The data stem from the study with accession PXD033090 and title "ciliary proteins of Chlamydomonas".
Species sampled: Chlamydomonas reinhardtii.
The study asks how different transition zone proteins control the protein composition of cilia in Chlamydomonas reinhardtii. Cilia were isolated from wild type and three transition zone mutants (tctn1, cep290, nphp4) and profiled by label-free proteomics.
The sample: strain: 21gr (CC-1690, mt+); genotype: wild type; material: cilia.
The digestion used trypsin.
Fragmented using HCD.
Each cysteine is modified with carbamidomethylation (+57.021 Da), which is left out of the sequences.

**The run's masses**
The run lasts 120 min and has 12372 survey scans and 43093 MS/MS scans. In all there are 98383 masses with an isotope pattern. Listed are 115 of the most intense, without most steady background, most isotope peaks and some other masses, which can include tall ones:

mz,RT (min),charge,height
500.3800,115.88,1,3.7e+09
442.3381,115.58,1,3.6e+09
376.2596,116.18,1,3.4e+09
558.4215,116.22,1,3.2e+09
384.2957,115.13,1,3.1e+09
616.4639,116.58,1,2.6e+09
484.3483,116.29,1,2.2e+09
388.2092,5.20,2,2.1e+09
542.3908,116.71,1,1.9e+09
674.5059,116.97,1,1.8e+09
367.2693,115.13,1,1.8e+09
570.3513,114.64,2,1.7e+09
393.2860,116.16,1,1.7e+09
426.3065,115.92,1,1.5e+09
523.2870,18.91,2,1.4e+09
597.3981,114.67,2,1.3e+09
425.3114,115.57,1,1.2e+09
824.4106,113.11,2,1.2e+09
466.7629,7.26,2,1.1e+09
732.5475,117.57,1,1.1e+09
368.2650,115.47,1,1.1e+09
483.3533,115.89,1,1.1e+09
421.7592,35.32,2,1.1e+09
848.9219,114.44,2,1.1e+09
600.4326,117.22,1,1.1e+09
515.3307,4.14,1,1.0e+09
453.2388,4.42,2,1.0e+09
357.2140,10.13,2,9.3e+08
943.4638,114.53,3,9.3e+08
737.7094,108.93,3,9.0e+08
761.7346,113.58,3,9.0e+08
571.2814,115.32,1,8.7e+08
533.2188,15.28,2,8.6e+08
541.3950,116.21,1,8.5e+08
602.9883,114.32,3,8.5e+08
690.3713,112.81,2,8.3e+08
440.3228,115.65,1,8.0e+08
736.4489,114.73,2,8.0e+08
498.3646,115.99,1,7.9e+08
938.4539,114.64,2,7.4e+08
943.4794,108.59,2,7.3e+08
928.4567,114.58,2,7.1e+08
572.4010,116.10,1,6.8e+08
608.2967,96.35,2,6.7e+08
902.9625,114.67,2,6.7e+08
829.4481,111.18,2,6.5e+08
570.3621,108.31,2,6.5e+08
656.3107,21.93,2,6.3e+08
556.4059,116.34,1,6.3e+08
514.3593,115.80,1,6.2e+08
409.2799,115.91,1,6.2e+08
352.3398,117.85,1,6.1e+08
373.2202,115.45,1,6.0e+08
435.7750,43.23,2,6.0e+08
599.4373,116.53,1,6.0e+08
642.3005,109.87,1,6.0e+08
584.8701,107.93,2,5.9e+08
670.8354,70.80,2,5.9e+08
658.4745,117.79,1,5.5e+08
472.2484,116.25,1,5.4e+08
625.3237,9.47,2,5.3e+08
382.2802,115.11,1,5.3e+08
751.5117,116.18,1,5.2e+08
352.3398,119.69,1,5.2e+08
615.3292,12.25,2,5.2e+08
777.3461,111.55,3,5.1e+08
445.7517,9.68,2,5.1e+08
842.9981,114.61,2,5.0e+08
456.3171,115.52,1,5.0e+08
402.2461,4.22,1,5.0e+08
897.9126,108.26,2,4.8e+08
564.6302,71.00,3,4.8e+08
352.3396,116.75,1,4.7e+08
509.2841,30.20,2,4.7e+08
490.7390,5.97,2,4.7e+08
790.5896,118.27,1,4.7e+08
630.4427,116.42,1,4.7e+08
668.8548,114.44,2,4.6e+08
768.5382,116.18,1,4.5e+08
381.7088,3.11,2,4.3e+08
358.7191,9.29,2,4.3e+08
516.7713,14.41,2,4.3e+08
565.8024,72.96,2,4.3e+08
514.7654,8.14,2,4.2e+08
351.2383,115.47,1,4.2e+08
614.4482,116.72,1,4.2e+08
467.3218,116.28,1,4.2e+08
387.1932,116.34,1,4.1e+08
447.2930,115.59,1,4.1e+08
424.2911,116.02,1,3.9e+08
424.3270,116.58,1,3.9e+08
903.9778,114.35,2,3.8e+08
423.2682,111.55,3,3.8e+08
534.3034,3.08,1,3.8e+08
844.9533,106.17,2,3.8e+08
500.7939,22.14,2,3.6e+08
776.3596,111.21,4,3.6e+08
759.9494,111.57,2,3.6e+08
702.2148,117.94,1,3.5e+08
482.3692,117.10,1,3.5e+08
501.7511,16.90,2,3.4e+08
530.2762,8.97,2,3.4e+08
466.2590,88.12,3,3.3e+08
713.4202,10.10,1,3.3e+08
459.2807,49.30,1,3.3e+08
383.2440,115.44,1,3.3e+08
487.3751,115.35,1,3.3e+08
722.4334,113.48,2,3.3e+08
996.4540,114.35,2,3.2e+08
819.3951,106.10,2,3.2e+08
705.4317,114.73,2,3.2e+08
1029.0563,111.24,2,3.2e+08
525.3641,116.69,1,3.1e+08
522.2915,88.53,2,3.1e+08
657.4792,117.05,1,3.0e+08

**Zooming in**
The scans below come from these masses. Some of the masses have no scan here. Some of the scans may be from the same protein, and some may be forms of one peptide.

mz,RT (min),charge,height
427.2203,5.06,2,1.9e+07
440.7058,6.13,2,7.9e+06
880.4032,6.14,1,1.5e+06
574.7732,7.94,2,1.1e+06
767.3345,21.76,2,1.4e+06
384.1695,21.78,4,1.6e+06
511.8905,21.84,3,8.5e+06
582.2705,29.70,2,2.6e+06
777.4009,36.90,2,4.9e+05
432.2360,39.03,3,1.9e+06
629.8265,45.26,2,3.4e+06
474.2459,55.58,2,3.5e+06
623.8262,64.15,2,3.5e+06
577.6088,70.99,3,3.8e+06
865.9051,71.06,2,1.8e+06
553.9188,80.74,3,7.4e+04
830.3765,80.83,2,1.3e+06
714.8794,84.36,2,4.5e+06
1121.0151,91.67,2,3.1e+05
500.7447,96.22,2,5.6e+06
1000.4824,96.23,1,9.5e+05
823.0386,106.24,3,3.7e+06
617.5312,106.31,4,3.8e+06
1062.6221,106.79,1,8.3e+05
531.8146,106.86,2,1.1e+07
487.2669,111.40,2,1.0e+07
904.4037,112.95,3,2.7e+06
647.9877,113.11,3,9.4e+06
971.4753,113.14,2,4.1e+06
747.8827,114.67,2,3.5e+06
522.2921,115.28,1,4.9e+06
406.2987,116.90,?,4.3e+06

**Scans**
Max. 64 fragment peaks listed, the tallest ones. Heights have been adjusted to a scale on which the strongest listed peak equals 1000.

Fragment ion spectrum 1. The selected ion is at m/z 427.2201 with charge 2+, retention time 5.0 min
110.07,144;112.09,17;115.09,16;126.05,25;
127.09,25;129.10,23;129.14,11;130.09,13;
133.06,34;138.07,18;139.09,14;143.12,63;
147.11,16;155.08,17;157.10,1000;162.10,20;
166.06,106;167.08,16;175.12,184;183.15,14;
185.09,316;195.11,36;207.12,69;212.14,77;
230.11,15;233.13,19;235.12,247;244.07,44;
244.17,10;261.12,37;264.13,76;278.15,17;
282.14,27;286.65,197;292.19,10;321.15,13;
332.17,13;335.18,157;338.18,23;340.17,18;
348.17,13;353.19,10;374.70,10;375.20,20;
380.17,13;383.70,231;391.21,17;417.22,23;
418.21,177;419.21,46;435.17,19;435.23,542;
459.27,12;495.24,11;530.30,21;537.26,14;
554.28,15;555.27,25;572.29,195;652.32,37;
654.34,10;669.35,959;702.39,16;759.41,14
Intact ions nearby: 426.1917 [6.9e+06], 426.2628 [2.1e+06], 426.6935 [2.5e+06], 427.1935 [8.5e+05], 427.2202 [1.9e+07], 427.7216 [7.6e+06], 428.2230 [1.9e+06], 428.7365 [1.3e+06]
Identified fragments: [(175.12, "y1 +R"), (338.18, "y2 +Y"), (435.23, "y3 +P"), (572.29, "y4 +H"), (286.65, "y4++"), (669.35, "y5 +P"), (335.18, "y5++"), (383.70, "y6++ +P"), (185.09, "b2 +SP"), (282.14, "b3 +P"), (419.21, "b4 +H"), (321.15, "y2-NH3"), (417.22, "y3-H2O"), (554.28, "y4-H2O"), (555.27, "y4-NH3"), (652.32, "y5-NH3"), (167.08, "b2-H2O"), (264.13, "b3-H2O"), (157.10, "a2"), (391.21, "a4"), (195.11, "internal PP"), (207.12, "internal PH-CO"), (233.13, "internal PY-CO"), (235.12, "internal PH"), (261.12, "internal PY"), (332.17, "internal PPH"), (495.24, "internal PHPY"), (110.07, "immonium H"), (112.09, "immonium R-NH3")]
Possible peptides:
1. SPPHPYR (0.99)
Protein: Ion transport domain-containing protein (CHLRE_10g434600v5, A0A2K3DA34)

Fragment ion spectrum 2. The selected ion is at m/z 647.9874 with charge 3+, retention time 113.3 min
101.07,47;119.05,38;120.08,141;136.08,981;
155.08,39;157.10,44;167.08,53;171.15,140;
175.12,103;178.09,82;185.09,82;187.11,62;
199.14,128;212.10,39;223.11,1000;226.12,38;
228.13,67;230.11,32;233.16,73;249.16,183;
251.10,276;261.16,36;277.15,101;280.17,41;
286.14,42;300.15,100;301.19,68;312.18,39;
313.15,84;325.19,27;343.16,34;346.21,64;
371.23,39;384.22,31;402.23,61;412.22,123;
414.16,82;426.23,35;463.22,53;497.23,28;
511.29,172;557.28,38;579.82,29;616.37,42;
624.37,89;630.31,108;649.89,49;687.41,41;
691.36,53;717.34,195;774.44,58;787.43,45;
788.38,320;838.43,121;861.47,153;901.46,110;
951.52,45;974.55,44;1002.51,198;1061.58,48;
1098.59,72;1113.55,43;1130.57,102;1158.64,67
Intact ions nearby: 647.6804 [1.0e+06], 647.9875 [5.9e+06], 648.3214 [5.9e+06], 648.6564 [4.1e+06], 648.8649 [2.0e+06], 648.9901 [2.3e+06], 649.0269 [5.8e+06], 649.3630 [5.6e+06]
Identified fragments: [(175.12, "y1 +R"), (312.18, "y2 +H"), (426.23, "y3 +N"), (630.31, "y5 +GF"), (717.34, "y6 +S"), (788.38, "y7 +A"), (901.46, "y8 +I"), (1002.51, "y9 +T"), (1130.57, "y10 +Q"), (251.10, "b2 +SY"), (414.16, "b3 +Y"), (1113.55, "y10-NH3"), (557.28, "y10-NH3++"), (223.11, "a2"), (212.10, "internal QT-H2O"), (228.13, "internal VQ"), (230.11, "internal QT"), (249.16, "internal YL-CO"), (277.15, "internal YL"), (286.14, "internal ADV"), (300.15, "internal LAD"), (343.16, "internal DVQ"), (463.22, "internal YLAD"), (101.07, "immonium Q"), (120.08, "immonium F"), (136.08, "immonium Y")]
Possible peptides:
1. SYYLADVQTIASGFNHR (0.99)
Protein: Ion transport domain-containing protein (CHLRE_10g434600v5, A0A2K3DA34)
Apparently also in the isolation window: VVFLFSDTQIK, charge 2, m/z 648.87; its peaks: b2 199.14, b3 346.21, y6 691.36, y7 838.43, y8 951.52, y9 1098.59

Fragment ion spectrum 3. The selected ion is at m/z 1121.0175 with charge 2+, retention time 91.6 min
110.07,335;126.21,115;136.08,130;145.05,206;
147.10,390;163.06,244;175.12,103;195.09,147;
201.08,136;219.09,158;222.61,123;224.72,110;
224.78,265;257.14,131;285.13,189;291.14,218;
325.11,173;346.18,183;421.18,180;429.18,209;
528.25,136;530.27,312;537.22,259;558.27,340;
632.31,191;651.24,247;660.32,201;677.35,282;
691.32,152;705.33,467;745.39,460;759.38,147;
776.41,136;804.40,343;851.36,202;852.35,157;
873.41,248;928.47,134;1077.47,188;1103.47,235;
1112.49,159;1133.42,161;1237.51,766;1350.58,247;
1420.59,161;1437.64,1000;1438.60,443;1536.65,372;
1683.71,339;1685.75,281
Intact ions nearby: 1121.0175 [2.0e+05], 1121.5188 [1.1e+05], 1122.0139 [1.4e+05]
Identified fragments: [(175.12, "y1 +R"), (346.18, "y3 +GN"), (632.31, "y6 +SAQ"), (745.39, "y7 +I"), (1237.51, "y11"), (1350.58, "y12 +I"), (1437.64, "y13 +S"), (558.27, "b5"), (705.33, "b6 +F"), (804.40, "b7 +V"), (528.25, "y5-NH3"), (1420.59, "y13-NH3"), (873.41, "b8-H2O"), (530.27, "a5"), (776.41, "a7"), (1112.49, "precursor-NH3++"), (195.09, "internal GH"), (257.14, "internal HF-CO"), (285.13, "internal HF"), (429.18, "internal SGHF"), (110.07, "immonium H"), (136.08, "immonium Y")]
Possible peptides:
1. IYSGHFVSIGCCDISAQGNR (0.90)
Protein: Ion transport domain-containing protein (CHLRE_10g434600v5, A0A2K3DA34)

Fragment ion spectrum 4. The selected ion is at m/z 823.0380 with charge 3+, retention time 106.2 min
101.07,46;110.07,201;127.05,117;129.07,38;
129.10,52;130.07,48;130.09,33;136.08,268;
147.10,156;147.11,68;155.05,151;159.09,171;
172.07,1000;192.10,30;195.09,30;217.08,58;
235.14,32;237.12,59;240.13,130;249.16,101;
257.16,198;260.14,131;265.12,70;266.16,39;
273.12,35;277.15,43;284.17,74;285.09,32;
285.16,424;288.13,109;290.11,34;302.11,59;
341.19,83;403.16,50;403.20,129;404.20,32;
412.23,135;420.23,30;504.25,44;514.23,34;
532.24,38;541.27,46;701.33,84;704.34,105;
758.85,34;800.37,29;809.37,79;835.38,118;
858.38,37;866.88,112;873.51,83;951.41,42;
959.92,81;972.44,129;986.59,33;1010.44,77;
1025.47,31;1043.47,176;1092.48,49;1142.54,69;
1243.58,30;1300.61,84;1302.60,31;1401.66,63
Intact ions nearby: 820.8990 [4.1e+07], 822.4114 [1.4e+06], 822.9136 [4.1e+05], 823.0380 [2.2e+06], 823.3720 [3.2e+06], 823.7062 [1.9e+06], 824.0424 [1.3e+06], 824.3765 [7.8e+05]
Identified fragments: [(147.11, "y1 +K"), (284.17, "y2 +H"), (341.19, "y3 +G"), (412.23, "y4 +A"), (541.27, "y5 +E"), (704.34, "y6 +Y"), (835.38, "y7 +M"), (972.44, "y8 +H"), (1043.47, "y9 +A"), (1142.54, "y10 +V"), (1243.58, "y11 +T"), (1300.61, "y12 +G"), (1401.66, "y13 +T"), (701.33, "y13++"), (758.85, "y14++ +D"), (809.37, "y15++ +T"), (866.88, "y16++ +D"), (959.92, "y17++ +W"), (1010.44, "y18++ +T"), (172.07, "b2 +GN"), (285.16, "b3 +L"), (951.41, "b8"), (129.10, "y1-H2O"), (130.09, "y1-NH3"), (266.16, "y2-H2O"), (1025.47, "y9-H2O"), (800.37, "y15-H2O++"), (155.05, "b2-NH3"), (532.24, "b5-NH3"), (257.16, "a3"), (101.07, "internal AG-CO"), (129.07, "internal AG"), (195.09, "internal GH"), (217.08, "internal DT"), (237.12, "internal YT-CO"), (249.16, "internal LY-CO"), (260.14, "internal TW-CO"), (265.12, "internal YT"), (277.15, "internal LY"), (288.13, "internal TW"), (302.11, "internal WD"), (403.16, "internal TWD"), (110.07, "immonium H"), (136.08, "immonium Y"), (159.09, "immonium W")]
Possible peptides:
1. GNLYTWDTDTGTVAHMYEAGHK (0.99)
Protein: Ion transport domain-containing protein (CHLRE_10g434600v5, A0A2K3DA34)

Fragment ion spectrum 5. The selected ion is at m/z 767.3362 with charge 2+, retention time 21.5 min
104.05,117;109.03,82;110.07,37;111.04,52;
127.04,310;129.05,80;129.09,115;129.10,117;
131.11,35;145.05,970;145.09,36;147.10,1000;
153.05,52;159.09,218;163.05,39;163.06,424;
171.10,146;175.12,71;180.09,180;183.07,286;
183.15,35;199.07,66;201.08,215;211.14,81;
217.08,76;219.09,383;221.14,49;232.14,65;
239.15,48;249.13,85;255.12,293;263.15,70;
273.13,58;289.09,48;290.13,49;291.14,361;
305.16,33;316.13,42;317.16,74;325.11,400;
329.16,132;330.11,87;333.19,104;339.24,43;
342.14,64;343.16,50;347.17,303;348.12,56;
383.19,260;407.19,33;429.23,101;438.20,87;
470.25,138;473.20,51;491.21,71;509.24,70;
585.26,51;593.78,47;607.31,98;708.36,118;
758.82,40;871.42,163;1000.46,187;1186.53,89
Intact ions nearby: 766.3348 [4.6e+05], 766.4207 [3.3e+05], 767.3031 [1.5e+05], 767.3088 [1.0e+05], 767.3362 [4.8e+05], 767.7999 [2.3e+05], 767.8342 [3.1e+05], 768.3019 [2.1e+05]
Identified fragments: [(175.12, "y1 +R"), (232.14, "y2 +G"), (333.19, "y3 +T"), (470.25, "y4 +H"), (607.31, "y5 +H"), (708.36, "y6 +T"), (871.42, "y7 +Y"), (1000.46, "y8 +E"), (1186.53, "y9 +W"), (593.78, "y9++"), (217.08, "b2 +ES"), (348.12, "b3 +M"), (585.26, "y9-NH3++"), (199.07, "b2-H2O"), (330.11, "b3-H2O"), (758.82, "precursor-NH3++"), (104.05, "immonium M"), (110.07, "immonium H"), (159.09, "immonium W")]
Possible peptides:
1. ESMWEYTHHTGR (0.99)
Protein: Ion transport domain-containing protein (CHLRE_10g434600v5, A0A2K3DA34)

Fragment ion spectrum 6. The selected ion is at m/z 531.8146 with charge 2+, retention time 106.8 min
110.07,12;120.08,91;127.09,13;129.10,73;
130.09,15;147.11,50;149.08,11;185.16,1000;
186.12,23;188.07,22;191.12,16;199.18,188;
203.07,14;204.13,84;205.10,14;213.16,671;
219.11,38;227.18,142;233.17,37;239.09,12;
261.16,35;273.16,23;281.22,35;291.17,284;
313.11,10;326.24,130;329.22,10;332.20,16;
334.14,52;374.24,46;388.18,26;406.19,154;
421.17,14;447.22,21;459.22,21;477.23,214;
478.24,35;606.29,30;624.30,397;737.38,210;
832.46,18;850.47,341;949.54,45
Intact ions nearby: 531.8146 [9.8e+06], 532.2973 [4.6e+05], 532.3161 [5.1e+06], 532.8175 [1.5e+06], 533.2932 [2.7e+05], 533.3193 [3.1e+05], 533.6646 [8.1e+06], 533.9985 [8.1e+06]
Identified fragments: [(147.11, "y1 +K"), (204.13, "y2 +G"), (291.17, "y3 +S"), (406.19, "y4 +D"), (477.23, "y5 +A"), (624.30, "y6 +F"), (737.38, "y7 +L"), (850.47, "y8 +L"), (949.54, "y9 +V"), (213.16, "b2 +IV"), (326.24, "b3 +L"), (129.10, "y1-H2O"), (130.09, "y1-NH3"), (186.12, "y2-H2O"), (273.16, "y3-H2O"), (388.18, "y4-H2O"), (459.22, "y5-H2O"), (606.29, "y6-H2O"), (832.46, "y8-H2O"), (185.16, "a2"), (191.12, "internal FA-CO"), (199.18, "internal LL-CO"), (203.07, "internal DS"), (219.11, "internal FA"), (227.18, "internal LL"), (233.17, "internal LF-CO"), (261.16, "internal LF"), (332.20, "internal LFA"), (334.14, "internal FAD"), (374.24, "internal LLF"), (421.17, "internal FADS"), (447.22, "internal LFAD"), (120.08, "immonium F")]
Possible peptides:
1. IVLLFADSGK (0.99)
Protein: Ion transport domain-containing protein (CHLRE_10g434600v5, A0A2K3DA34)

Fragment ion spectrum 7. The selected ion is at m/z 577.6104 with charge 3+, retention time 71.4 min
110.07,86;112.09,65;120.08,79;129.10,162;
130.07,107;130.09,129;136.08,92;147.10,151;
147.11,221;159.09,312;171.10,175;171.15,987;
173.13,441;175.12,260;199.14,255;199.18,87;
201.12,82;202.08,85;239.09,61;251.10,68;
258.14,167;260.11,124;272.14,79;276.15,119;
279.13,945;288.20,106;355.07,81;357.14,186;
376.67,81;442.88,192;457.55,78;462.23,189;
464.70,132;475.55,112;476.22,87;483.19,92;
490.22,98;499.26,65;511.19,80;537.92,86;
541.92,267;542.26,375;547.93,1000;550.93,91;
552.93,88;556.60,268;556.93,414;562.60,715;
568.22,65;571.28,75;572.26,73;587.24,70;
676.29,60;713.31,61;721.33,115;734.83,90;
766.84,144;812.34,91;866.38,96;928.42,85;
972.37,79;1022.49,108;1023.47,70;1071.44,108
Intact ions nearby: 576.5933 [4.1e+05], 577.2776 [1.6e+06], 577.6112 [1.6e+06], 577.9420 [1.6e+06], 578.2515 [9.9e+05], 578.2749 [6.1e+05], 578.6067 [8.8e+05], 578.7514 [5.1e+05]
Identified fragments: [(147.11, "y1 +K"), (276.15, "y2 +E"), (462.23, "y3 +W"), (721.33, "y5 +CV"), (1022.49, "y8 +GMI"), (766.84, "y13++"), (199.14, "b2 +VV"), (572.26, "b6"), (129.10, "y1-H2O"), (130.09, "y1-NH3"), (258.14, "y2-H2O"), (171.15, "a2"), (110.07, "immonium H"), (159.09, "immonium W")]
Possible peptides:
1. VVSGDNHGMICVWEK (0.90)
Protein: Ion transport domain-containing protein (CHLRE_10g434600v5, A0A2K3DA34)

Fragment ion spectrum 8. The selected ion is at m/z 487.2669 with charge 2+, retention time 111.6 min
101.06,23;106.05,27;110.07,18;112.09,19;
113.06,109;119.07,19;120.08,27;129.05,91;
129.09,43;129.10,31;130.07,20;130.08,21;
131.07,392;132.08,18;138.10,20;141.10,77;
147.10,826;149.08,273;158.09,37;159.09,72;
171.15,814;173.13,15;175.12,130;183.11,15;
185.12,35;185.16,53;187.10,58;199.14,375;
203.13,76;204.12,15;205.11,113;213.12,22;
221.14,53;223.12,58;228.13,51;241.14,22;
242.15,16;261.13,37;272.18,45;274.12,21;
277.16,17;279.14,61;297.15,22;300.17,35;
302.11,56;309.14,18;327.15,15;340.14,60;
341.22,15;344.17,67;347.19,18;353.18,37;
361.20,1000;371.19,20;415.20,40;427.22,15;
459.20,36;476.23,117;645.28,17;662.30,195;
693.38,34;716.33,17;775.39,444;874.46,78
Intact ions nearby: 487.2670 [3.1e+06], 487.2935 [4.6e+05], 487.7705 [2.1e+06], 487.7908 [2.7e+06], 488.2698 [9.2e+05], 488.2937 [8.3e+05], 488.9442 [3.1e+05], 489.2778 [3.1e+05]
Identified fragments: [(175.12, "y1 +R"), (361.20, "y2 +W"), (476.23, "y3 +D"), (662.30, "y4 +W"), (775.39, "y5 +L"), (874.46, "y6 +V"), (199.14, "b2 +VV"), (158.09, "y1-NH3"), (344.17, "y2-NH3"), (459.20, "y3-NH3"), (645.28, "y4-NH3"), (171.15, "a2"), (272.18, "internal LW-CO"), (274.12, "internal WD-CO"), (300.17, "internal LW"), (302.11, "internal WD"), (415.20, "internal LWD"), (112.09, "immonium R-NH3"), (159.09, "immonium W")]
Possible peptides:
1. VVLWDWR (0.99)
Protein: Ion transport domain-containing protein (CHLRE_10g434600v5, A0A2K3DA34)

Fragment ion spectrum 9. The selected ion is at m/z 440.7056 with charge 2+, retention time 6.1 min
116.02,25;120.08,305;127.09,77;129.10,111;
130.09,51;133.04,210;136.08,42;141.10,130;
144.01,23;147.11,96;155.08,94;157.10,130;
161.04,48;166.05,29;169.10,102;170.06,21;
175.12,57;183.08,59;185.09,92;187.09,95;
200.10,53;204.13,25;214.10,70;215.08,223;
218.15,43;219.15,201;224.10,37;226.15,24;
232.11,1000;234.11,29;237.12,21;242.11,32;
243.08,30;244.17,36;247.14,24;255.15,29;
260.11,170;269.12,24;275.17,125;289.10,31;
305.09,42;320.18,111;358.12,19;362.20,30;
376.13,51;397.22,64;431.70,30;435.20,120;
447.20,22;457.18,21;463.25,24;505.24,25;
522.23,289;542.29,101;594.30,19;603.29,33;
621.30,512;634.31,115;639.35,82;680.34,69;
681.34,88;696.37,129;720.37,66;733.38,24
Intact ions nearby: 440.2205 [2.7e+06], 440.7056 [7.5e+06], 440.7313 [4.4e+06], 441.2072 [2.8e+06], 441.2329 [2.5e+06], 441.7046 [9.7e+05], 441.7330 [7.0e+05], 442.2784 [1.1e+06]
Identified fragments: [(147.11, "y1 +K"), (218.15, "y2 +A"), (275.17, "y3 +G"), (435.20, "y4 +C"), (522.23, "y5 +S"), (621.30, "y6 +V"), (720.37, "y7 +V"), (260.11, "b2 +CV"), (129.10, "y1-H2O"), (130.09, "y1-NH3"), (603.29, "y6-H2O"), (133.04, "a1"), (232.11, "a2"), (431.70, "precursor-H2O++"), (289.10, "internal CGA"), (305.09, "internal SCG"), (376.13, "internal SCGA")]
Possible peptides:
1. CVVSCGAK (0.99)
Protein: Ion transport domain-containing protein (CHLRE_10g434600v5, A0A2K3DA34)

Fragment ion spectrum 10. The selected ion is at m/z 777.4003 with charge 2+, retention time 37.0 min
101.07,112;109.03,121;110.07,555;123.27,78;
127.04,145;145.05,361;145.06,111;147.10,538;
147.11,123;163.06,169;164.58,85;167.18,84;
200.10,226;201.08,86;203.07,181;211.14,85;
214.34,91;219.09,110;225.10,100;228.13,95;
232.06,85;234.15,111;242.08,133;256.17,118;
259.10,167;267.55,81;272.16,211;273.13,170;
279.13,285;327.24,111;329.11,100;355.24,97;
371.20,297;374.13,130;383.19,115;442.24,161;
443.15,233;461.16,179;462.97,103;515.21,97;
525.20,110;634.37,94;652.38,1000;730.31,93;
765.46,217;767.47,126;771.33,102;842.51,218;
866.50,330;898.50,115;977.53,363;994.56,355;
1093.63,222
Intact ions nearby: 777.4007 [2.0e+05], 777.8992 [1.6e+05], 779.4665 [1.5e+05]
Identified fragments: [(147.11, "y1 +K"), (234.15, "y2 +S"), (371.20, "y3 +H"), (442.24, "y4 +A"), (652.38, "y6 +PL"), (765.46, "y7 +L"), (866.50, "y8 +T"), (994.56, "y9 +Q"), (1093.63, "y10 +V"), (203.07, "b2 +DS"), (374.13, "b4 +GN"), (461.16, "b5 +S"), (634.37, "y6-H2O"), (977.53, "y9-NH3"), (242.08, "b3-H2O"), (443.15, "b5-H2O"), (771.33, "b8-H2O"), (145.06, "internal SG"), (211.14, "internal LP"), (225.10, "internal HS"), (228.13, "internal VQ"), (259.10, "internal SGN"), (101.07, "immonium Q"), (110.07, "immonium H")]
Possible peptides:
1. DSGNSVQTLPLAHSK (0.99)
Protein: Ion transport domain-containing protein (CHLRE_10g434600v5, A0A2K3DA34)

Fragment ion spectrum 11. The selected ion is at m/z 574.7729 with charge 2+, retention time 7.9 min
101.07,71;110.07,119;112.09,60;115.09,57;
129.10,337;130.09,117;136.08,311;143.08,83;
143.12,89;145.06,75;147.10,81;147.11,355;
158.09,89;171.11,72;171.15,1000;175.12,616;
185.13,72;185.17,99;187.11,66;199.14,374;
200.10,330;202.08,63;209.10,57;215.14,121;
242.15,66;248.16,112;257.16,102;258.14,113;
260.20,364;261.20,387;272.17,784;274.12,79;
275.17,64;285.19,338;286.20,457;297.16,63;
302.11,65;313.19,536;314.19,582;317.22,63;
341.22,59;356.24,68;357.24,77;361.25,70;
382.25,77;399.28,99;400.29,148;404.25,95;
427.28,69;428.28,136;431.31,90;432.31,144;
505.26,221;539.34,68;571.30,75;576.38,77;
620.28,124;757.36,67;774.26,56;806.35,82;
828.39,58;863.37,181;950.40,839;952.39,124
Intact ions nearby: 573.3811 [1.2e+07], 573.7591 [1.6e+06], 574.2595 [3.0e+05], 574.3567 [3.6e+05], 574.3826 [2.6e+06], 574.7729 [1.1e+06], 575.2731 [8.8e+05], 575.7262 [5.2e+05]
Identified fragments: [(175.12, "y1 +R"), (505.26, "y4 +CAV"), (620.28, "y5 +D"), (806.35, "y7 +GE"), (863.37, "y8 +G"), (950.40, "y9 +S"), (199.14, "b2 +VV"), (158.09, "y1-NH3"), (257.16, "y2-NH3"), (171.15, "a2"), (202.08, "internal SGG"), (112.09, "immonium R-NH3")]
Possible peptides:
1. VVSGGEDCAVR (0.99)
Protein: Ion transport domain-containing protein (CHLRE_10g434600v5, A0A2K3DA34)

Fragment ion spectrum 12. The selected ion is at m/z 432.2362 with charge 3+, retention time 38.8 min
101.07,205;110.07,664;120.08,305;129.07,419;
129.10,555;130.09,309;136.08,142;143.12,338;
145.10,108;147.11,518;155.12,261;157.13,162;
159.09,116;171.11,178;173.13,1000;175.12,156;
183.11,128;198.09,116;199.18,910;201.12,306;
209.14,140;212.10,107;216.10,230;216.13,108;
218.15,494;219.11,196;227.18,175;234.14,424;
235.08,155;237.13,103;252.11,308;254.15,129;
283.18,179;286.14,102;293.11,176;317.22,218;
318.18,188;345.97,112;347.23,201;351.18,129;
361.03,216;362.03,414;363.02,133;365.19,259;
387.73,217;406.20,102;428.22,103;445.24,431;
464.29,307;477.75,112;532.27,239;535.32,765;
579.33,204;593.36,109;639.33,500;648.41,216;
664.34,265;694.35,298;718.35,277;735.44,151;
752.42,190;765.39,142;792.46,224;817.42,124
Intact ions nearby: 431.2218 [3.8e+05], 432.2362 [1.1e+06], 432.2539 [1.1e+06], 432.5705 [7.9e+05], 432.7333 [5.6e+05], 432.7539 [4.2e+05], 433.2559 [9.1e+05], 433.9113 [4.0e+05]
Identified fragments: [(147.11, "y1 +K"), (234.14, "y2 +S"), (445.24, "y4 +PN"), (532.27, "y5 +S"), (718.35, "y6 +W"), (817.42, "y7 +V"), (477.75, "y8++ +H"), (227.18, "b2 +IL"), (129.10, "y1-H2O"), (130.09, "y1-NH3"), (216.13, "y2-H2O"), (428.22, "y4-NH3"), (199.18, "a2"), (351.18, "internal NHV"), (365.19, "internal LNH"), (110.07, "immonium H"), (159.09, "immonium W")]
Possible peptides:
1. ILNHVWSPNSK (0.99)
Protein: Ion transport domain-containing protein (CHLRE_10g434600v5, A0A2K3DA34)
Apparently also in the isolation window: AGSLAFVAK, charge 2, m/z 432.25; its peaks: b2 129.07, b3 216.10, y2 218.15, y3 317.22, y4 464.29, y5 535.32, y6 648.41, y7 735.44, y8 792.46

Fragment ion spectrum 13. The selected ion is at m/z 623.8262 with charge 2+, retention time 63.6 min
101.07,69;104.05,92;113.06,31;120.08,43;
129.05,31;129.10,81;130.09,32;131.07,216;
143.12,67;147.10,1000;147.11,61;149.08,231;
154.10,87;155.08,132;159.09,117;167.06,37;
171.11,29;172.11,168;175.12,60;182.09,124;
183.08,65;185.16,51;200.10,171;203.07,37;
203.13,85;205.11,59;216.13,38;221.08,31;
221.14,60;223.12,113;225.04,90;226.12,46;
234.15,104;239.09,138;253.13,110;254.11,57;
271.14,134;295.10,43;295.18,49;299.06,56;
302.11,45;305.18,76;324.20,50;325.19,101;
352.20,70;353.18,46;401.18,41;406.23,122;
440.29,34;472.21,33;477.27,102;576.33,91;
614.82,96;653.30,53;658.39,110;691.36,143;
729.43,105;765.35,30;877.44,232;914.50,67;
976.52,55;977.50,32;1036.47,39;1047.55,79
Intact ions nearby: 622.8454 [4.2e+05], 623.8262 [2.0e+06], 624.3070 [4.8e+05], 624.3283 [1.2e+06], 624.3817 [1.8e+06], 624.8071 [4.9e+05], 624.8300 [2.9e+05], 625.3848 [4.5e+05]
Identified fragments: [(147.11, "y1 +K"), (234.15, "y2 +S"), (305.18, "y3 +A"), (406.23, "y4 +T"), (477.27, "y5 +A"), (576.33, "y6 +V"), (691.36, "y7 +D"), (877.44, "y8 +W"), (976.52, "y9 +V"), (1047.55, "y10 +A"), (200.10, "b2 +QA"), (271.14, "b3 +A"), (129.10, "y1-H2O"), (130.09, "y1-NH3"), (216.13, "y2-H2O"), (182.09, "b2-H2O"), (183.08, "b2-NH3"), (253.13, "b3-H2O"), (254.11, "b3-NH3"), (352.20, "b4-H2O"), (353.18, "b4-NH3"), (653.30, "b6-H2O"), (101.07, "a1"), (172.11, "a2"), (614.82, "precursor-H2O++"), (401.18, "internal VWD"), (159.09, "immonium W")]
Possible peptides:
1. QAAVWDVATASK (0.99)
Protein: Ion transport domain-containing protein (CHLRE_10g434600v5, A0A2K3DA34)

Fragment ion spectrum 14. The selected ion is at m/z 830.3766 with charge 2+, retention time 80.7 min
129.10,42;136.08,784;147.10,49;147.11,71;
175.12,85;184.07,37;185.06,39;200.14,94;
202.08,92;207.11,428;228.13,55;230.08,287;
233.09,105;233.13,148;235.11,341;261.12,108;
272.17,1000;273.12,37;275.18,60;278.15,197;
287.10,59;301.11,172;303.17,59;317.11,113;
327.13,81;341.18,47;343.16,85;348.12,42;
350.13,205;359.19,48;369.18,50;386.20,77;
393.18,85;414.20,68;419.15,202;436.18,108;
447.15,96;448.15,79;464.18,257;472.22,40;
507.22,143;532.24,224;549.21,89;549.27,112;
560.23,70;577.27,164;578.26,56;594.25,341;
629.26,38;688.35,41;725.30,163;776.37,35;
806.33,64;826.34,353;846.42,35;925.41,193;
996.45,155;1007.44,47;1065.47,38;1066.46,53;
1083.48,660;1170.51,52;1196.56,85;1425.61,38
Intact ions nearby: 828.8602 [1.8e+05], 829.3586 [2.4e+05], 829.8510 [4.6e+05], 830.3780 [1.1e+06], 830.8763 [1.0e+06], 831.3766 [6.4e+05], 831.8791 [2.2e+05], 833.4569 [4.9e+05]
Identified fragments: [(147.11, "y1 +K"), (278.15, "y2 +M"), (393.18, "y3 +D"), (507.22, "y4 +N"), (594.25, "y5 +S"), (725.30, "y6 +M"), (826.34, "y7 +T"), (925.41, "y8 +V"), (996.45, "y9 +A"), (1083.48, "y10 +S"), (1196.56, "y11 +I"), (235.11, "b2 +YA"), (350.13, "b3 +D"), (464.18, "b4 +N"), (577.27, "b5 +I"), (129.10, "y1-H2O"), (1065.47, "y10-H2O"), (1066.46, "y10-NH3"), (447.15, "b4-NH3"), (560.23, "b5-NH3"), (207.11, "a2"), (436.18, "a4"), (549.27, "a5"), (184.07, "internal SN-H2O"), (200.14, "internal NI-CO"), (202.08, "internal SN"), (228.13, "internal NI"), (230.08, "internal DN"), (233.09, "internal TM"), (301.11, "internal ADN"), (317.11, "internal SND"), (343.16, "internal DNI"), (359.19, "internal SAVT"), (386.20, "internal NISA"), (414.20, "internal ADNI"), (448.15, "internal MSND"), (136.08, "immonium Y")]
Possible peptides:
1. YADNISAVTMSNDMK (0.99)
Protein: Ion transport domain-containing protein (CHLRE_10g434600v5, A0A2K3DA34)

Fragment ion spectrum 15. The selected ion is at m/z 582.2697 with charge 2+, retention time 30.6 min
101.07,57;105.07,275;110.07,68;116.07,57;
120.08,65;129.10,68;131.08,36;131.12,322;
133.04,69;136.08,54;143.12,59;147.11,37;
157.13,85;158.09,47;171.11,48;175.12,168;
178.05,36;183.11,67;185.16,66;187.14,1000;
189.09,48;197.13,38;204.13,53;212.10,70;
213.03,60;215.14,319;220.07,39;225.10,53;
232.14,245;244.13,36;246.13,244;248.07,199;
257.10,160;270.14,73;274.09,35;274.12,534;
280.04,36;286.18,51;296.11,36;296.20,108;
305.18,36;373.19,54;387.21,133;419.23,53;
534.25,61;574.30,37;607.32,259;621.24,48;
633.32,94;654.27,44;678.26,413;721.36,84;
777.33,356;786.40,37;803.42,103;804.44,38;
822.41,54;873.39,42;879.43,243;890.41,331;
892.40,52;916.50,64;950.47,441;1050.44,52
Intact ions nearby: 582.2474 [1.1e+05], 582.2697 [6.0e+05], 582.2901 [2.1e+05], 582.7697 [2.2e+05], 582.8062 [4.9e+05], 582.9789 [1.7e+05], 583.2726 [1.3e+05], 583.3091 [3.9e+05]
Identified fragments: [(175.12, "y1 +R"), (232.14, "y2 +G"), (621.24, "y5 +CNN(+0.98)"), (678.26, "y6 +G"), (777.33, "y7 +V"), (890.41, "y8 +L"), (1050.44, "y9 +C"), (274.12, "b2 +LC"), (387.21, "b3 +L"), (158.09, "y1-NH3"), (873.39, "y8-NH3"), (246.13, "a2"), (373.19, "internal CLV"), (133.04, "immonium C(cam)")]
Possible peptides:
1. LCLVGCNN(+0.98)GR (0.95)
2. LCLVGCN(+0.98)NGR (0.05)
Protein: Ion transport domain-containing protein (CHLRE_10g434600v5, A0A2K3DA34)

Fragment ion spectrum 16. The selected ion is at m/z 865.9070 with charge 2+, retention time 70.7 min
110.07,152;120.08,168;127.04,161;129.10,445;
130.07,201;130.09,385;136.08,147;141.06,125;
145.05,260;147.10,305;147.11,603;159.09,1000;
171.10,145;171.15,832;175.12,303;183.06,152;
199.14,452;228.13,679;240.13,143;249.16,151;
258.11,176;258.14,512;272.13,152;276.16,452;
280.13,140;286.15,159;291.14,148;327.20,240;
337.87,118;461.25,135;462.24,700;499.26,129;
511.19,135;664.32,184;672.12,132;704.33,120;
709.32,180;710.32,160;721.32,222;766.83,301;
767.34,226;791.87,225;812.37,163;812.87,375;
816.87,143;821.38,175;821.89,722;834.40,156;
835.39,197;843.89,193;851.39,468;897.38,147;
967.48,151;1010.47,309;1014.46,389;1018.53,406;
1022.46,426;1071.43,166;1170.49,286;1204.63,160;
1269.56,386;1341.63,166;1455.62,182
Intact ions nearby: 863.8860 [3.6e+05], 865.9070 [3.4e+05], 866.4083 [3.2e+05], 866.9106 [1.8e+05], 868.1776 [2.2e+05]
The same neutral mass as scan 7, in a different charge state. Shared peaks include scan 7's b2, y1, y2, y3, y5, y8 and y13++.
Identified fragments: [(147.11, "y1 +K"), (276.16, "y2 +E"), (462.24, "y3 +W"), (721.32, "y5 +CV"), (834.40, "y6 +I"), (1022.46, "y8 +GM"), (766.83, "y13++"), (199.14, "b2 +VV"), (709.32, "b7"), (897.38, "b9 +GM"), (1010.47, "b10 +I"), (1170.49, "b11 +C"), (1269.56, "b12 +V"), (1455.62, "b13 +W"), (129.10, "y1-H2O"), (130.09, "y1-NH3"), (258.14, "y2-H2O"), (171.15, "a2"), (286.15, "internal VW"), (110.07, "immonium H"), (159.09, "immonium W")]
Possible peptides:
1. VVSGDNHGMICVWEK (0.99)
Protein: Ion transport domain-containing protein (CHLRE_10g434600v5, A0A2K3DA34)

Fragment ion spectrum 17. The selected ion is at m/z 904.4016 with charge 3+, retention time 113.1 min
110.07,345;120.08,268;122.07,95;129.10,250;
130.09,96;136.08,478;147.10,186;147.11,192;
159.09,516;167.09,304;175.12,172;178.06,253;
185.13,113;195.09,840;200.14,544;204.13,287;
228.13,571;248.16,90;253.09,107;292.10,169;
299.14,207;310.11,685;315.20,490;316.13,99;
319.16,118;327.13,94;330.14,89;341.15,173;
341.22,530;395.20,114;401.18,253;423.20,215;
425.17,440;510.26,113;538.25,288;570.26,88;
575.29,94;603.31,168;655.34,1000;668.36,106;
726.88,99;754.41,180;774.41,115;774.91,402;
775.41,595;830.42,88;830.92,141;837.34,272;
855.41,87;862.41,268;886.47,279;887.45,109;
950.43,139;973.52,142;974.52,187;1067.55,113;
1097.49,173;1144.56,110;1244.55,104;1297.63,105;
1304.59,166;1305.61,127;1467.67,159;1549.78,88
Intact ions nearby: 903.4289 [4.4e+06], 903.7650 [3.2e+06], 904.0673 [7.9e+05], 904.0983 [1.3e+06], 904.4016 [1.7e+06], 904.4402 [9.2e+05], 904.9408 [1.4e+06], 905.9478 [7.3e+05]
Identified fragments: [(147.11, "y1 +K"), (204.13, "y2 +G"), (319.16, "y3 +D"), (837.34, "y7"), (950.43, "y8 +I"), (1097.49, "y9 +F"), (1244.55, "y10 +F"), (195.09, "b2 +GH"), (310.11, "b3 +D"), (423.20, "b4 +I"), (570.26, "b5 +F"), (855.41, "b7 +WV"), (129.10, "y1-H2O"), (130.09, "y1-NH3"), (292.10, "b3-H2O"), (167.09, "a2"), (395.20, "a4"), (110.07, "immonium H"), (120.08, "immonium F"), (159.09, "immonium W")]
Possible peptides:
1. GHDIFWVGSHDN(+0.98)TFFITCQEDGK (0.85)
Protein: Ion transport domain-containing protein (CHLRE_10g434600v5, A0A2K3DA34)

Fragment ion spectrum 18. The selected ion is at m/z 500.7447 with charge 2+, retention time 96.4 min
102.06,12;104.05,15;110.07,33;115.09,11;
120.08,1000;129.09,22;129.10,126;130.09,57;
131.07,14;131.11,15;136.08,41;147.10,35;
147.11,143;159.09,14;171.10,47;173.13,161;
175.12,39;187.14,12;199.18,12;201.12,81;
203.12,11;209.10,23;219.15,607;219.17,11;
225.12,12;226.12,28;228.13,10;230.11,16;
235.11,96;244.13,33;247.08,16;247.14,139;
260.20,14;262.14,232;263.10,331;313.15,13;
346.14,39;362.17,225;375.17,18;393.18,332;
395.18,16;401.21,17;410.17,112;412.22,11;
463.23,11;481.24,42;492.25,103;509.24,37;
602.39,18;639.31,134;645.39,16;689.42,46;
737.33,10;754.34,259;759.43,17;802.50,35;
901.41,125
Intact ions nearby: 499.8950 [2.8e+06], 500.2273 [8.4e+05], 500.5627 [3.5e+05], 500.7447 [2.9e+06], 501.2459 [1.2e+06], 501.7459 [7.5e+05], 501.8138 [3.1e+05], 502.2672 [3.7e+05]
Identified fragments: [(147.11, "y1 +K"), (262.14, "y2 +D"), (393.18, "y3 +M"), (492.25, "y4 +V"), (639.31, "y5 +F"), (754.34, "y6 +D"), (901.41, "y7 +F"), (247.14, "b2 +VF"), (362.17, "b3 +D"), (509.24, "b4 +F"), (129.10, "y1-H2O"), (130.09, "y1-NH3"), (244.13, "y2-H2O"), (375.17, "y3-H2O"), (219.15, "a2"), (481.24, "a4"), (235.11, "internal FD-CO"), (247.08, "internal MD"), (263.10, "internal FD"), (346.14, "internal VMD"), (410.17, "internal FDF"), (104.05, "immonium M"), (120.08, "immonium F")]
Possible peptides:
1. VFDFVMDK (0.99)
Protein: Ion transport domain-containing protein (CHLRE_10g434600v5, A0A2K3DA34)

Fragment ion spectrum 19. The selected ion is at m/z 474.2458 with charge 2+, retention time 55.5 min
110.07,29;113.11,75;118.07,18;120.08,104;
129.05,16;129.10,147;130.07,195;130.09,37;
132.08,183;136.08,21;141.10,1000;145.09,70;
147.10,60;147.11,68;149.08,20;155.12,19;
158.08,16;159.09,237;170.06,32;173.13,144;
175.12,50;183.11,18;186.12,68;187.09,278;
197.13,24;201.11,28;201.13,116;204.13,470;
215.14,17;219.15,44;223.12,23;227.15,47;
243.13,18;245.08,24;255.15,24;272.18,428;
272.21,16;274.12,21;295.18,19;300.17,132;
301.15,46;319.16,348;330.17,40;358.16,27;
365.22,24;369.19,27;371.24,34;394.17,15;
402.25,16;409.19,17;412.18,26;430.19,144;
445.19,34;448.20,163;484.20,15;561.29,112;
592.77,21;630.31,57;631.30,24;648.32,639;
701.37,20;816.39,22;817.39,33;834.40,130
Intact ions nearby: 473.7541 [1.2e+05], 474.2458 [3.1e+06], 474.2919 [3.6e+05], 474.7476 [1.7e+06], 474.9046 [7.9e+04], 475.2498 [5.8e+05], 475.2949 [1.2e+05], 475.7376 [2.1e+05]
Identified fragments: [(147.11, "y1 +K"), (204.13, "y2 +G"), (319.16, "y3 +D"), (448.20, "y4 +E"), (561.29, "y5 +L"), (648.32, "y6 +S"), (834.40, "y7 +W"), (300.17, "b2 +LW"), (129.10, "y1-H2O"), (130.09, "y1-NH3"), (186.12, "y2-H2O"), (430.19, "y4-H2O"), (630.31, "y6-H2O"), (816.39, "y7-H2O"), (409.19, "y7-NH3++"), (369.19, "b3-H2O"), (272.18, "a2"), (215.14, "internal LE-CO"), (243.13, "internal LE"), (245.08, "internal ED"), (274.12, "internal WS"), (330.17, "internal SLE"), (358.16, "internal LED"), (445.19, "internal SLED"), (159.09, "immonium W")]
Possible peptides:
1. LWSLEDGK (0.99)
Protein: Ion transport domain-containing protein (CHLRE_10g434600v5, A0A2K3DA34)

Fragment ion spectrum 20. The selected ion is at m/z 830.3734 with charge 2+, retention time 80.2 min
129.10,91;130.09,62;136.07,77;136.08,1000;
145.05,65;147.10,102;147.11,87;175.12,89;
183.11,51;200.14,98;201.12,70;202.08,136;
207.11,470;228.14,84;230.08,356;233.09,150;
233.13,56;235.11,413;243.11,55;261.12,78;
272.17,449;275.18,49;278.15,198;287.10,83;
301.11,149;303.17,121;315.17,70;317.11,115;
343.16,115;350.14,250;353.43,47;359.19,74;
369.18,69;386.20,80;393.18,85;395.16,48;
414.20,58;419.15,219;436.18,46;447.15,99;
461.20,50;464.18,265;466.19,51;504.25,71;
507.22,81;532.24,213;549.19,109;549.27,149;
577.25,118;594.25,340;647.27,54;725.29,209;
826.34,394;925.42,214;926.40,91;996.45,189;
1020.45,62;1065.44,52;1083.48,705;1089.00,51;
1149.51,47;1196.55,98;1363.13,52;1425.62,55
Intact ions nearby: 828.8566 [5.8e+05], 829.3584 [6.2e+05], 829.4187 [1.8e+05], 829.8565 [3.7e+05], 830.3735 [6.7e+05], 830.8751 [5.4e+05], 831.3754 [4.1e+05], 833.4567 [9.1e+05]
Same precursor as scan 14. Recurring here: scan 14's y4, y5, y6, y7, y8, y9, y10 and y11.
Identified fragments: [(147.11, "y1 +K"), (278.15, "y2 +M"), (393.18, "y3 +D"), (507.22, "y4 +N"), (594.25, "y5 +S"), (725.29, "y6 +M"), (826.34, "y7 +T"), (925.42, "y8 +V"), (996.45, "y9 +A"), (1083.48, "y10 +S"), (1196.55, "y11 +I"), (1425.62, "y13 +DN"), (235.11, "b2 +YA"), (350.14, "b3 +D"), (464.18, "b4 +N"), (577.25, "b5 +I"), (129.10, "y1-H2O"), (130.09, "y1-NH3"), (261.12, "y2-NH3"), (447.15, "b4-NH3"), (647.27, "b6-NH3"), (207.11, "a2"), (436.18, "a4"), (549.27, "a5"), (183.11, "internal IS-H2O"), (200.14, "internal NI-CO"), (201.12, "internal IS"), (202.08, "internal SN"), (228.14, "internal NI"), (230.08, "internal DN"), (301.11, "internal ADN"), (315.17, "internal NIS"), (317.11, "internal SND"), (343.16, "internal DNI"), (359.19, "internal SAVT"), (386.20, "internal NISA"), (414.20, "internal ADNI"), (136.08, "immonium Y")]
Possible peptides:
1. YADNISAVTMSNDMK (0.99)
Protein: Ion transport domain-containing protein (CHLRE_10g434600v5, A0A2K3DA34)

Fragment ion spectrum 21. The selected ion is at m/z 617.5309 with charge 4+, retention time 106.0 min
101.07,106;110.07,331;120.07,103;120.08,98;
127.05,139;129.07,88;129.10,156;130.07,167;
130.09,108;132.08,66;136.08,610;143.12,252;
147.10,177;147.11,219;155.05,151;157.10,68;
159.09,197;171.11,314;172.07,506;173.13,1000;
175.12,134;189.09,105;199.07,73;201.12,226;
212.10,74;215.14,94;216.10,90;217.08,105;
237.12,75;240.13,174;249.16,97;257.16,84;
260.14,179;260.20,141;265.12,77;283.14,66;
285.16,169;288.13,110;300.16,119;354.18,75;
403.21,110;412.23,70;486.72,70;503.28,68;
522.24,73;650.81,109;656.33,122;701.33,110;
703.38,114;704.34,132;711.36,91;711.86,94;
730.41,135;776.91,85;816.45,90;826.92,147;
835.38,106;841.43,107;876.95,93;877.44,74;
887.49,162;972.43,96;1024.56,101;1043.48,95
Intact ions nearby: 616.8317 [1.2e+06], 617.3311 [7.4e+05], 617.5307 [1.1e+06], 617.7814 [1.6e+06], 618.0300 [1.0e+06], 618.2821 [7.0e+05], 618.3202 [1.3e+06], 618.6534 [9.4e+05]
The same neutral mass as scan 4, at another charge and at about the same time. Shared peaks include that scan's b3, y1, y4, y6, y7, y8, y9 and y13++.
Identified fragments: [(147.11, "y1 +K"), (412.23, "y4 +AGH"), (704.34, "y6 +YE"), (835.38, "y7 +M"), (972.43, "y8 +H"), (486.72, "y8++"), (1043.48, "y9 +A"), (522.24, "y9++"), (650.81, "y12++ +GTV"), (701.33, "y13++ +T"), (172.07, "b2 +GN"), (285.16, "b3 +L"), (129.10, "y1-H2O"), (130.09, "y1-NH3"), (155.05, "b2-NH3"), (257.16, "a3"), (110.07, "immonium H"), (136.08, "immonium Y"), (159.09, "immonium W")]
Possible peptides:
1. GNLYTWDTDTGTVAHMYEAGHK (0.90)
Protein: Ion transport domain-containing protein (CHLRE_10g434600v5, A0A2K3DA34)

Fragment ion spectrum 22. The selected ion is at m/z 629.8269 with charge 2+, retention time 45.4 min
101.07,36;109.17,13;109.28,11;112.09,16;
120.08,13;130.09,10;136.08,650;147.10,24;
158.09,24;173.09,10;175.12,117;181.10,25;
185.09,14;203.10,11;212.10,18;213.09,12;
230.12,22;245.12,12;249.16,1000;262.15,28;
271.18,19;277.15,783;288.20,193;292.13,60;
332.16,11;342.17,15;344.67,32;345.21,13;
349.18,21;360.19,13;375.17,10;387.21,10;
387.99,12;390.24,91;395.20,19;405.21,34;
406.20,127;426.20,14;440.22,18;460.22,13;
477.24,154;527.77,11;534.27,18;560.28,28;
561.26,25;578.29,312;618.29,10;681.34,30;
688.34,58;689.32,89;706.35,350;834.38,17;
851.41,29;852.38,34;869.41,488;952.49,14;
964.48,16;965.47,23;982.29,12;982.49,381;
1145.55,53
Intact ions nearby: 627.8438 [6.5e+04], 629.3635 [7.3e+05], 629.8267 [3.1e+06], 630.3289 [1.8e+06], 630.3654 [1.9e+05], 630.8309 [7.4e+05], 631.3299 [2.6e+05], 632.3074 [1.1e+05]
Identified fragments: [(175.12, "y1 +R"), (262.15, "y2 +S"), (349.18, "y3 +S"), (406.20, "y4 +G"), (477.24, "y5 +A"), (578.29, "y6 +T"), (706.35, "y7 +Q"), (869.41, "y8 +Y"), (982.49, "y9 +L"), (1145.55, "y10 +Y"), (277.15, "b2 +LY"), (390.24, "b3 +L"), (158.09, "y1-NH3"), (245.12, "y2-NH3"), (332.16, "y3-NH3"), (460.22, "y5-NH3"), (560.28, "y6-H2O"), (561.26, "y6-NH3"), (688.34, "y7-H2O"), (689.32, "y7-NH3"), (344.67, "y7-H2O++"), (851.41, "y8-H2O"), (852.38, "y8-NH3"), (426.20, "y8-H2O++"), (964.48, "y9-H2O"), (965.47, "y9-NH3"), (249.16, "a2"), (173.09, "internal TA"), (212.10, "internal QT-H2O"), (230.12, "internal QT"), (292.13, "internal YQ"), (405.21, "internal LYQ"), (440.22, "internal YLY"), (101.07, "immonium Q"), (112.09, "immonium R-NH3"), (136.08, "immonium Y")]
Possible peptides:
1. LYLYQTAGSSR (0.99)
Protein: Ion transport domain-containing protein (CHLRE_10g434600v5, A0A2K3DA34)

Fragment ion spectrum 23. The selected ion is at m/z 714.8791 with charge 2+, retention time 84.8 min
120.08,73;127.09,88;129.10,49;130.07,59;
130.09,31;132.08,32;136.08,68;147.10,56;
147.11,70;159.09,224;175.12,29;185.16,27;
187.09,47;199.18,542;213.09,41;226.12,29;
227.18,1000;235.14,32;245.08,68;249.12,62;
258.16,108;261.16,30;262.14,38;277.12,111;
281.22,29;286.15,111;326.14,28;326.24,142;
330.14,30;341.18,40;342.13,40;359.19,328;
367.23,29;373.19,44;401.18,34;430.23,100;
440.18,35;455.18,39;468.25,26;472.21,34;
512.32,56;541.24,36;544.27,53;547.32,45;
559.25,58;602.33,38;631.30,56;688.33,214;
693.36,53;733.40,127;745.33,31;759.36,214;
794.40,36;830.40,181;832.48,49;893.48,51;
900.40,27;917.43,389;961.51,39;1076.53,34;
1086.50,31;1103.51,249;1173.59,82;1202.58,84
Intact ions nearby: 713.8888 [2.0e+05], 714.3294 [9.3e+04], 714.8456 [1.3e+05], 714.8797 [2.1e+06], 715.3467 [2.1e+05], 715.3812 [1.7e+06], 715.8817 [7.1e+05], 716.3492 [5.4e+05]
Identified fragments: [(147.11, "y1 +K"), (262.14, "y2 +D"), (359.19, "y3 +P"), (430.23, "y4 +A"), (544.27, "y5 +N"), (631.30, "y6 +S"), (688.33, "y7 +G"), (759.36, "y8 +A"), (830.40, "y9 +A"), (917.43, "y10 +S"), (1103.51, "y11 +W"), (1202.58, "y12 +V"), (227.18, "b2 +LL"), (326.24, "b3 +V"), (512.32, "b4 +W"), (129.10, "y1-H2O"), (130.09, "y1-NH3"), (341.18, "y3-H2O"), (900.40, "y10-NH3"), (199.18, "a2"), (213.09, "internal PD"), (258.16, "internal VW-CO"), (286.15, "internal VW"), (330.14, "internal AGSN"), (373.19, "internal VWS"), (159.09, "immonium W")]
Possible peptides:
1. LLVWSAAGSNAPDK (0.99)
Protein: Ion transport domain-containing protein (CHLRE_10g434600v5, A0A2K3DA34)

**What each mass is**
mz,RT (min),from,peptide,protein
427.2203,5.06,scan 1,SPPHPYR,Ion transport domain-containing protein (A0A2K3DA34)
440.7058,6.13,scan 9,CVVSCGAK,Ion transport domain-containing protein (A0A2K3DA34)
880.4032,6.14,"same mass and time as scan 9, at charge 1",CVVSCGAK,Ion transport domain-containing protein (A0A2K3DA34)
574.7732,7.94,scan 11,VVSGGEDCAVR,Ion transport domain-containing protein (A0A2K3DA34)
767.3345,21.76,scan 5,ESMWEYTHHTGR,Ion transport domain-containing protein (A0A2K3DA34)
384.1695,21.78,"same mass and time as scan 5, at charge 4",ESMWEYTHHTGR,Ion transport domain-containing protein (A0A2K3DA34)
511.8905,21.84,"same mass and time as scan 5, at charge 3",ESMWEYTHHTGR,Ion transport domain-containing protein (A0A2K3DA34)
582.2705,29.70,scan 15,LCLVGCNN(+0.98)GR (site uncertain),Ion transport domain-containing protein (A0A2K3DA34)
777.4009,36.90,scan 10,DSGNSVQTLPLAHSK,Ion transport domain-containing protein (A0A2K3DA34)
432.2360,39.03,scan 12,ILNHVWSPNSK,Ion transport domain-containing protein (A0A2K3DA34)
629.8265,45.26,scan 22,LYLYQTAGSSR,Ion transport domain-containing protein (A0A2K3DA34)
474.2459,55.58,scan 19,LWSLEDGK,Ion transport domain-containing protein (A0A2K3DA34)
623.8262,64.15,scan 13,QAAVWDVATASK,Ion transport domain-containing protein (A0A2K3DA34)
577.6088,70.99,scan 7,VVSGDNHGMICVWEK,Ion transport domain-containing protein (A0A2K3DA34)
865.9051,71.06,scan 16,VVSGDNHGMICVWEK,Ion transport domain-containing protein (A0A2K3DA34)
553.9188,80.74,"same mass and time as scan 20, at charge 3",YADNISAVTMSNDMK,Ion transport domain-containing protein (A0A2K3DA34)
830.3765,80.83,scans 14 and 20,YADNISAVTMSNDMK,Ion transport domain-containing protein (A0A2K3DA34)
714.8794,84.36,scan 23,LLVWSAAGSNAPDK,Ion transport domain-containing protein (A0A2K3DA34)
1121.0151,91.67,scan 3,IYSGHFVSIGCCDISAQGNR,Ion transport domain-containing protein (A0A2K3DA34)
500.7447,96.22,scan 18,VFDFVMDK,Ion transport domain-containing protein (A0A2K3DA34)
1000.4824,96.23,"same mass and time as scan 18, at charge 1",VFDFVMDK,Ion transport domain-containing protein (A0A2K3DA34)
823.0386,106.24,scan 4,GNLYTWDTDTGTVAHMYEAGHK,Ion transport domain-containing protein (A0A2K3DA34)
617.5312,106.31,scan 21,GNLYTWDTDTGTVAHMYEAGHK,Ion transport domain-containing protein (A0A2K3DA34)
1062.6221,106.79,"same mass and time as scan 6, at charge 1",IVLLFADSGK,Ion transport domain-containing protein (A0A2K3DA34)
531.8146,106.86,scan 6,IVLLFADSGK,Ion transport domain-containing protein (A0A2K3DA34)
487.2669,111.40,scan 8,VVLWDWR,Ion transport domain-containing protein (A0A2K3DA34)
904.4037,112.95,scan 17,GHDIFWVGSHDN(+0.98)TFFITCQEDGK,Ion transport domain-containing protein (A0A2K3DA34)
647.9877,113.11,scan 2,SYYLADVQTIASGFNHR,Ion transport domain-containing protein (A0A2K3DA34)
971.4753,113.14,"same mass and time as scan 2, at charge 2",SYYLADVQTIASGFNHR,Ion transport domain-containing protein (A0A2K3DA34)
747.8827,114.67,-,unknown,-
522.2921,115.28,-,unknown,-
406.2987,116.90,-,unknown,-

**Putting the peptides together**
- Scans 1, 2, 3, 4, 5, 6, 7, 8, 9, 10, 11, 12, 13, 14, 15, 16, 17, 18, 19, 20, 21, 22 and 23: 20 peptides of Ion transport domain-containing protein (CHLRE_10g434600v5, A0A2K3DA34). These scans cover residues 95-117, 158-179, 196-203, 330-348, 398-422, 432-443, 465-474, 507-517, 530-540, 633-644, 647-654, 660-666, 698-714, 716-729, 801-807 and 814-863 of its 1857 residues.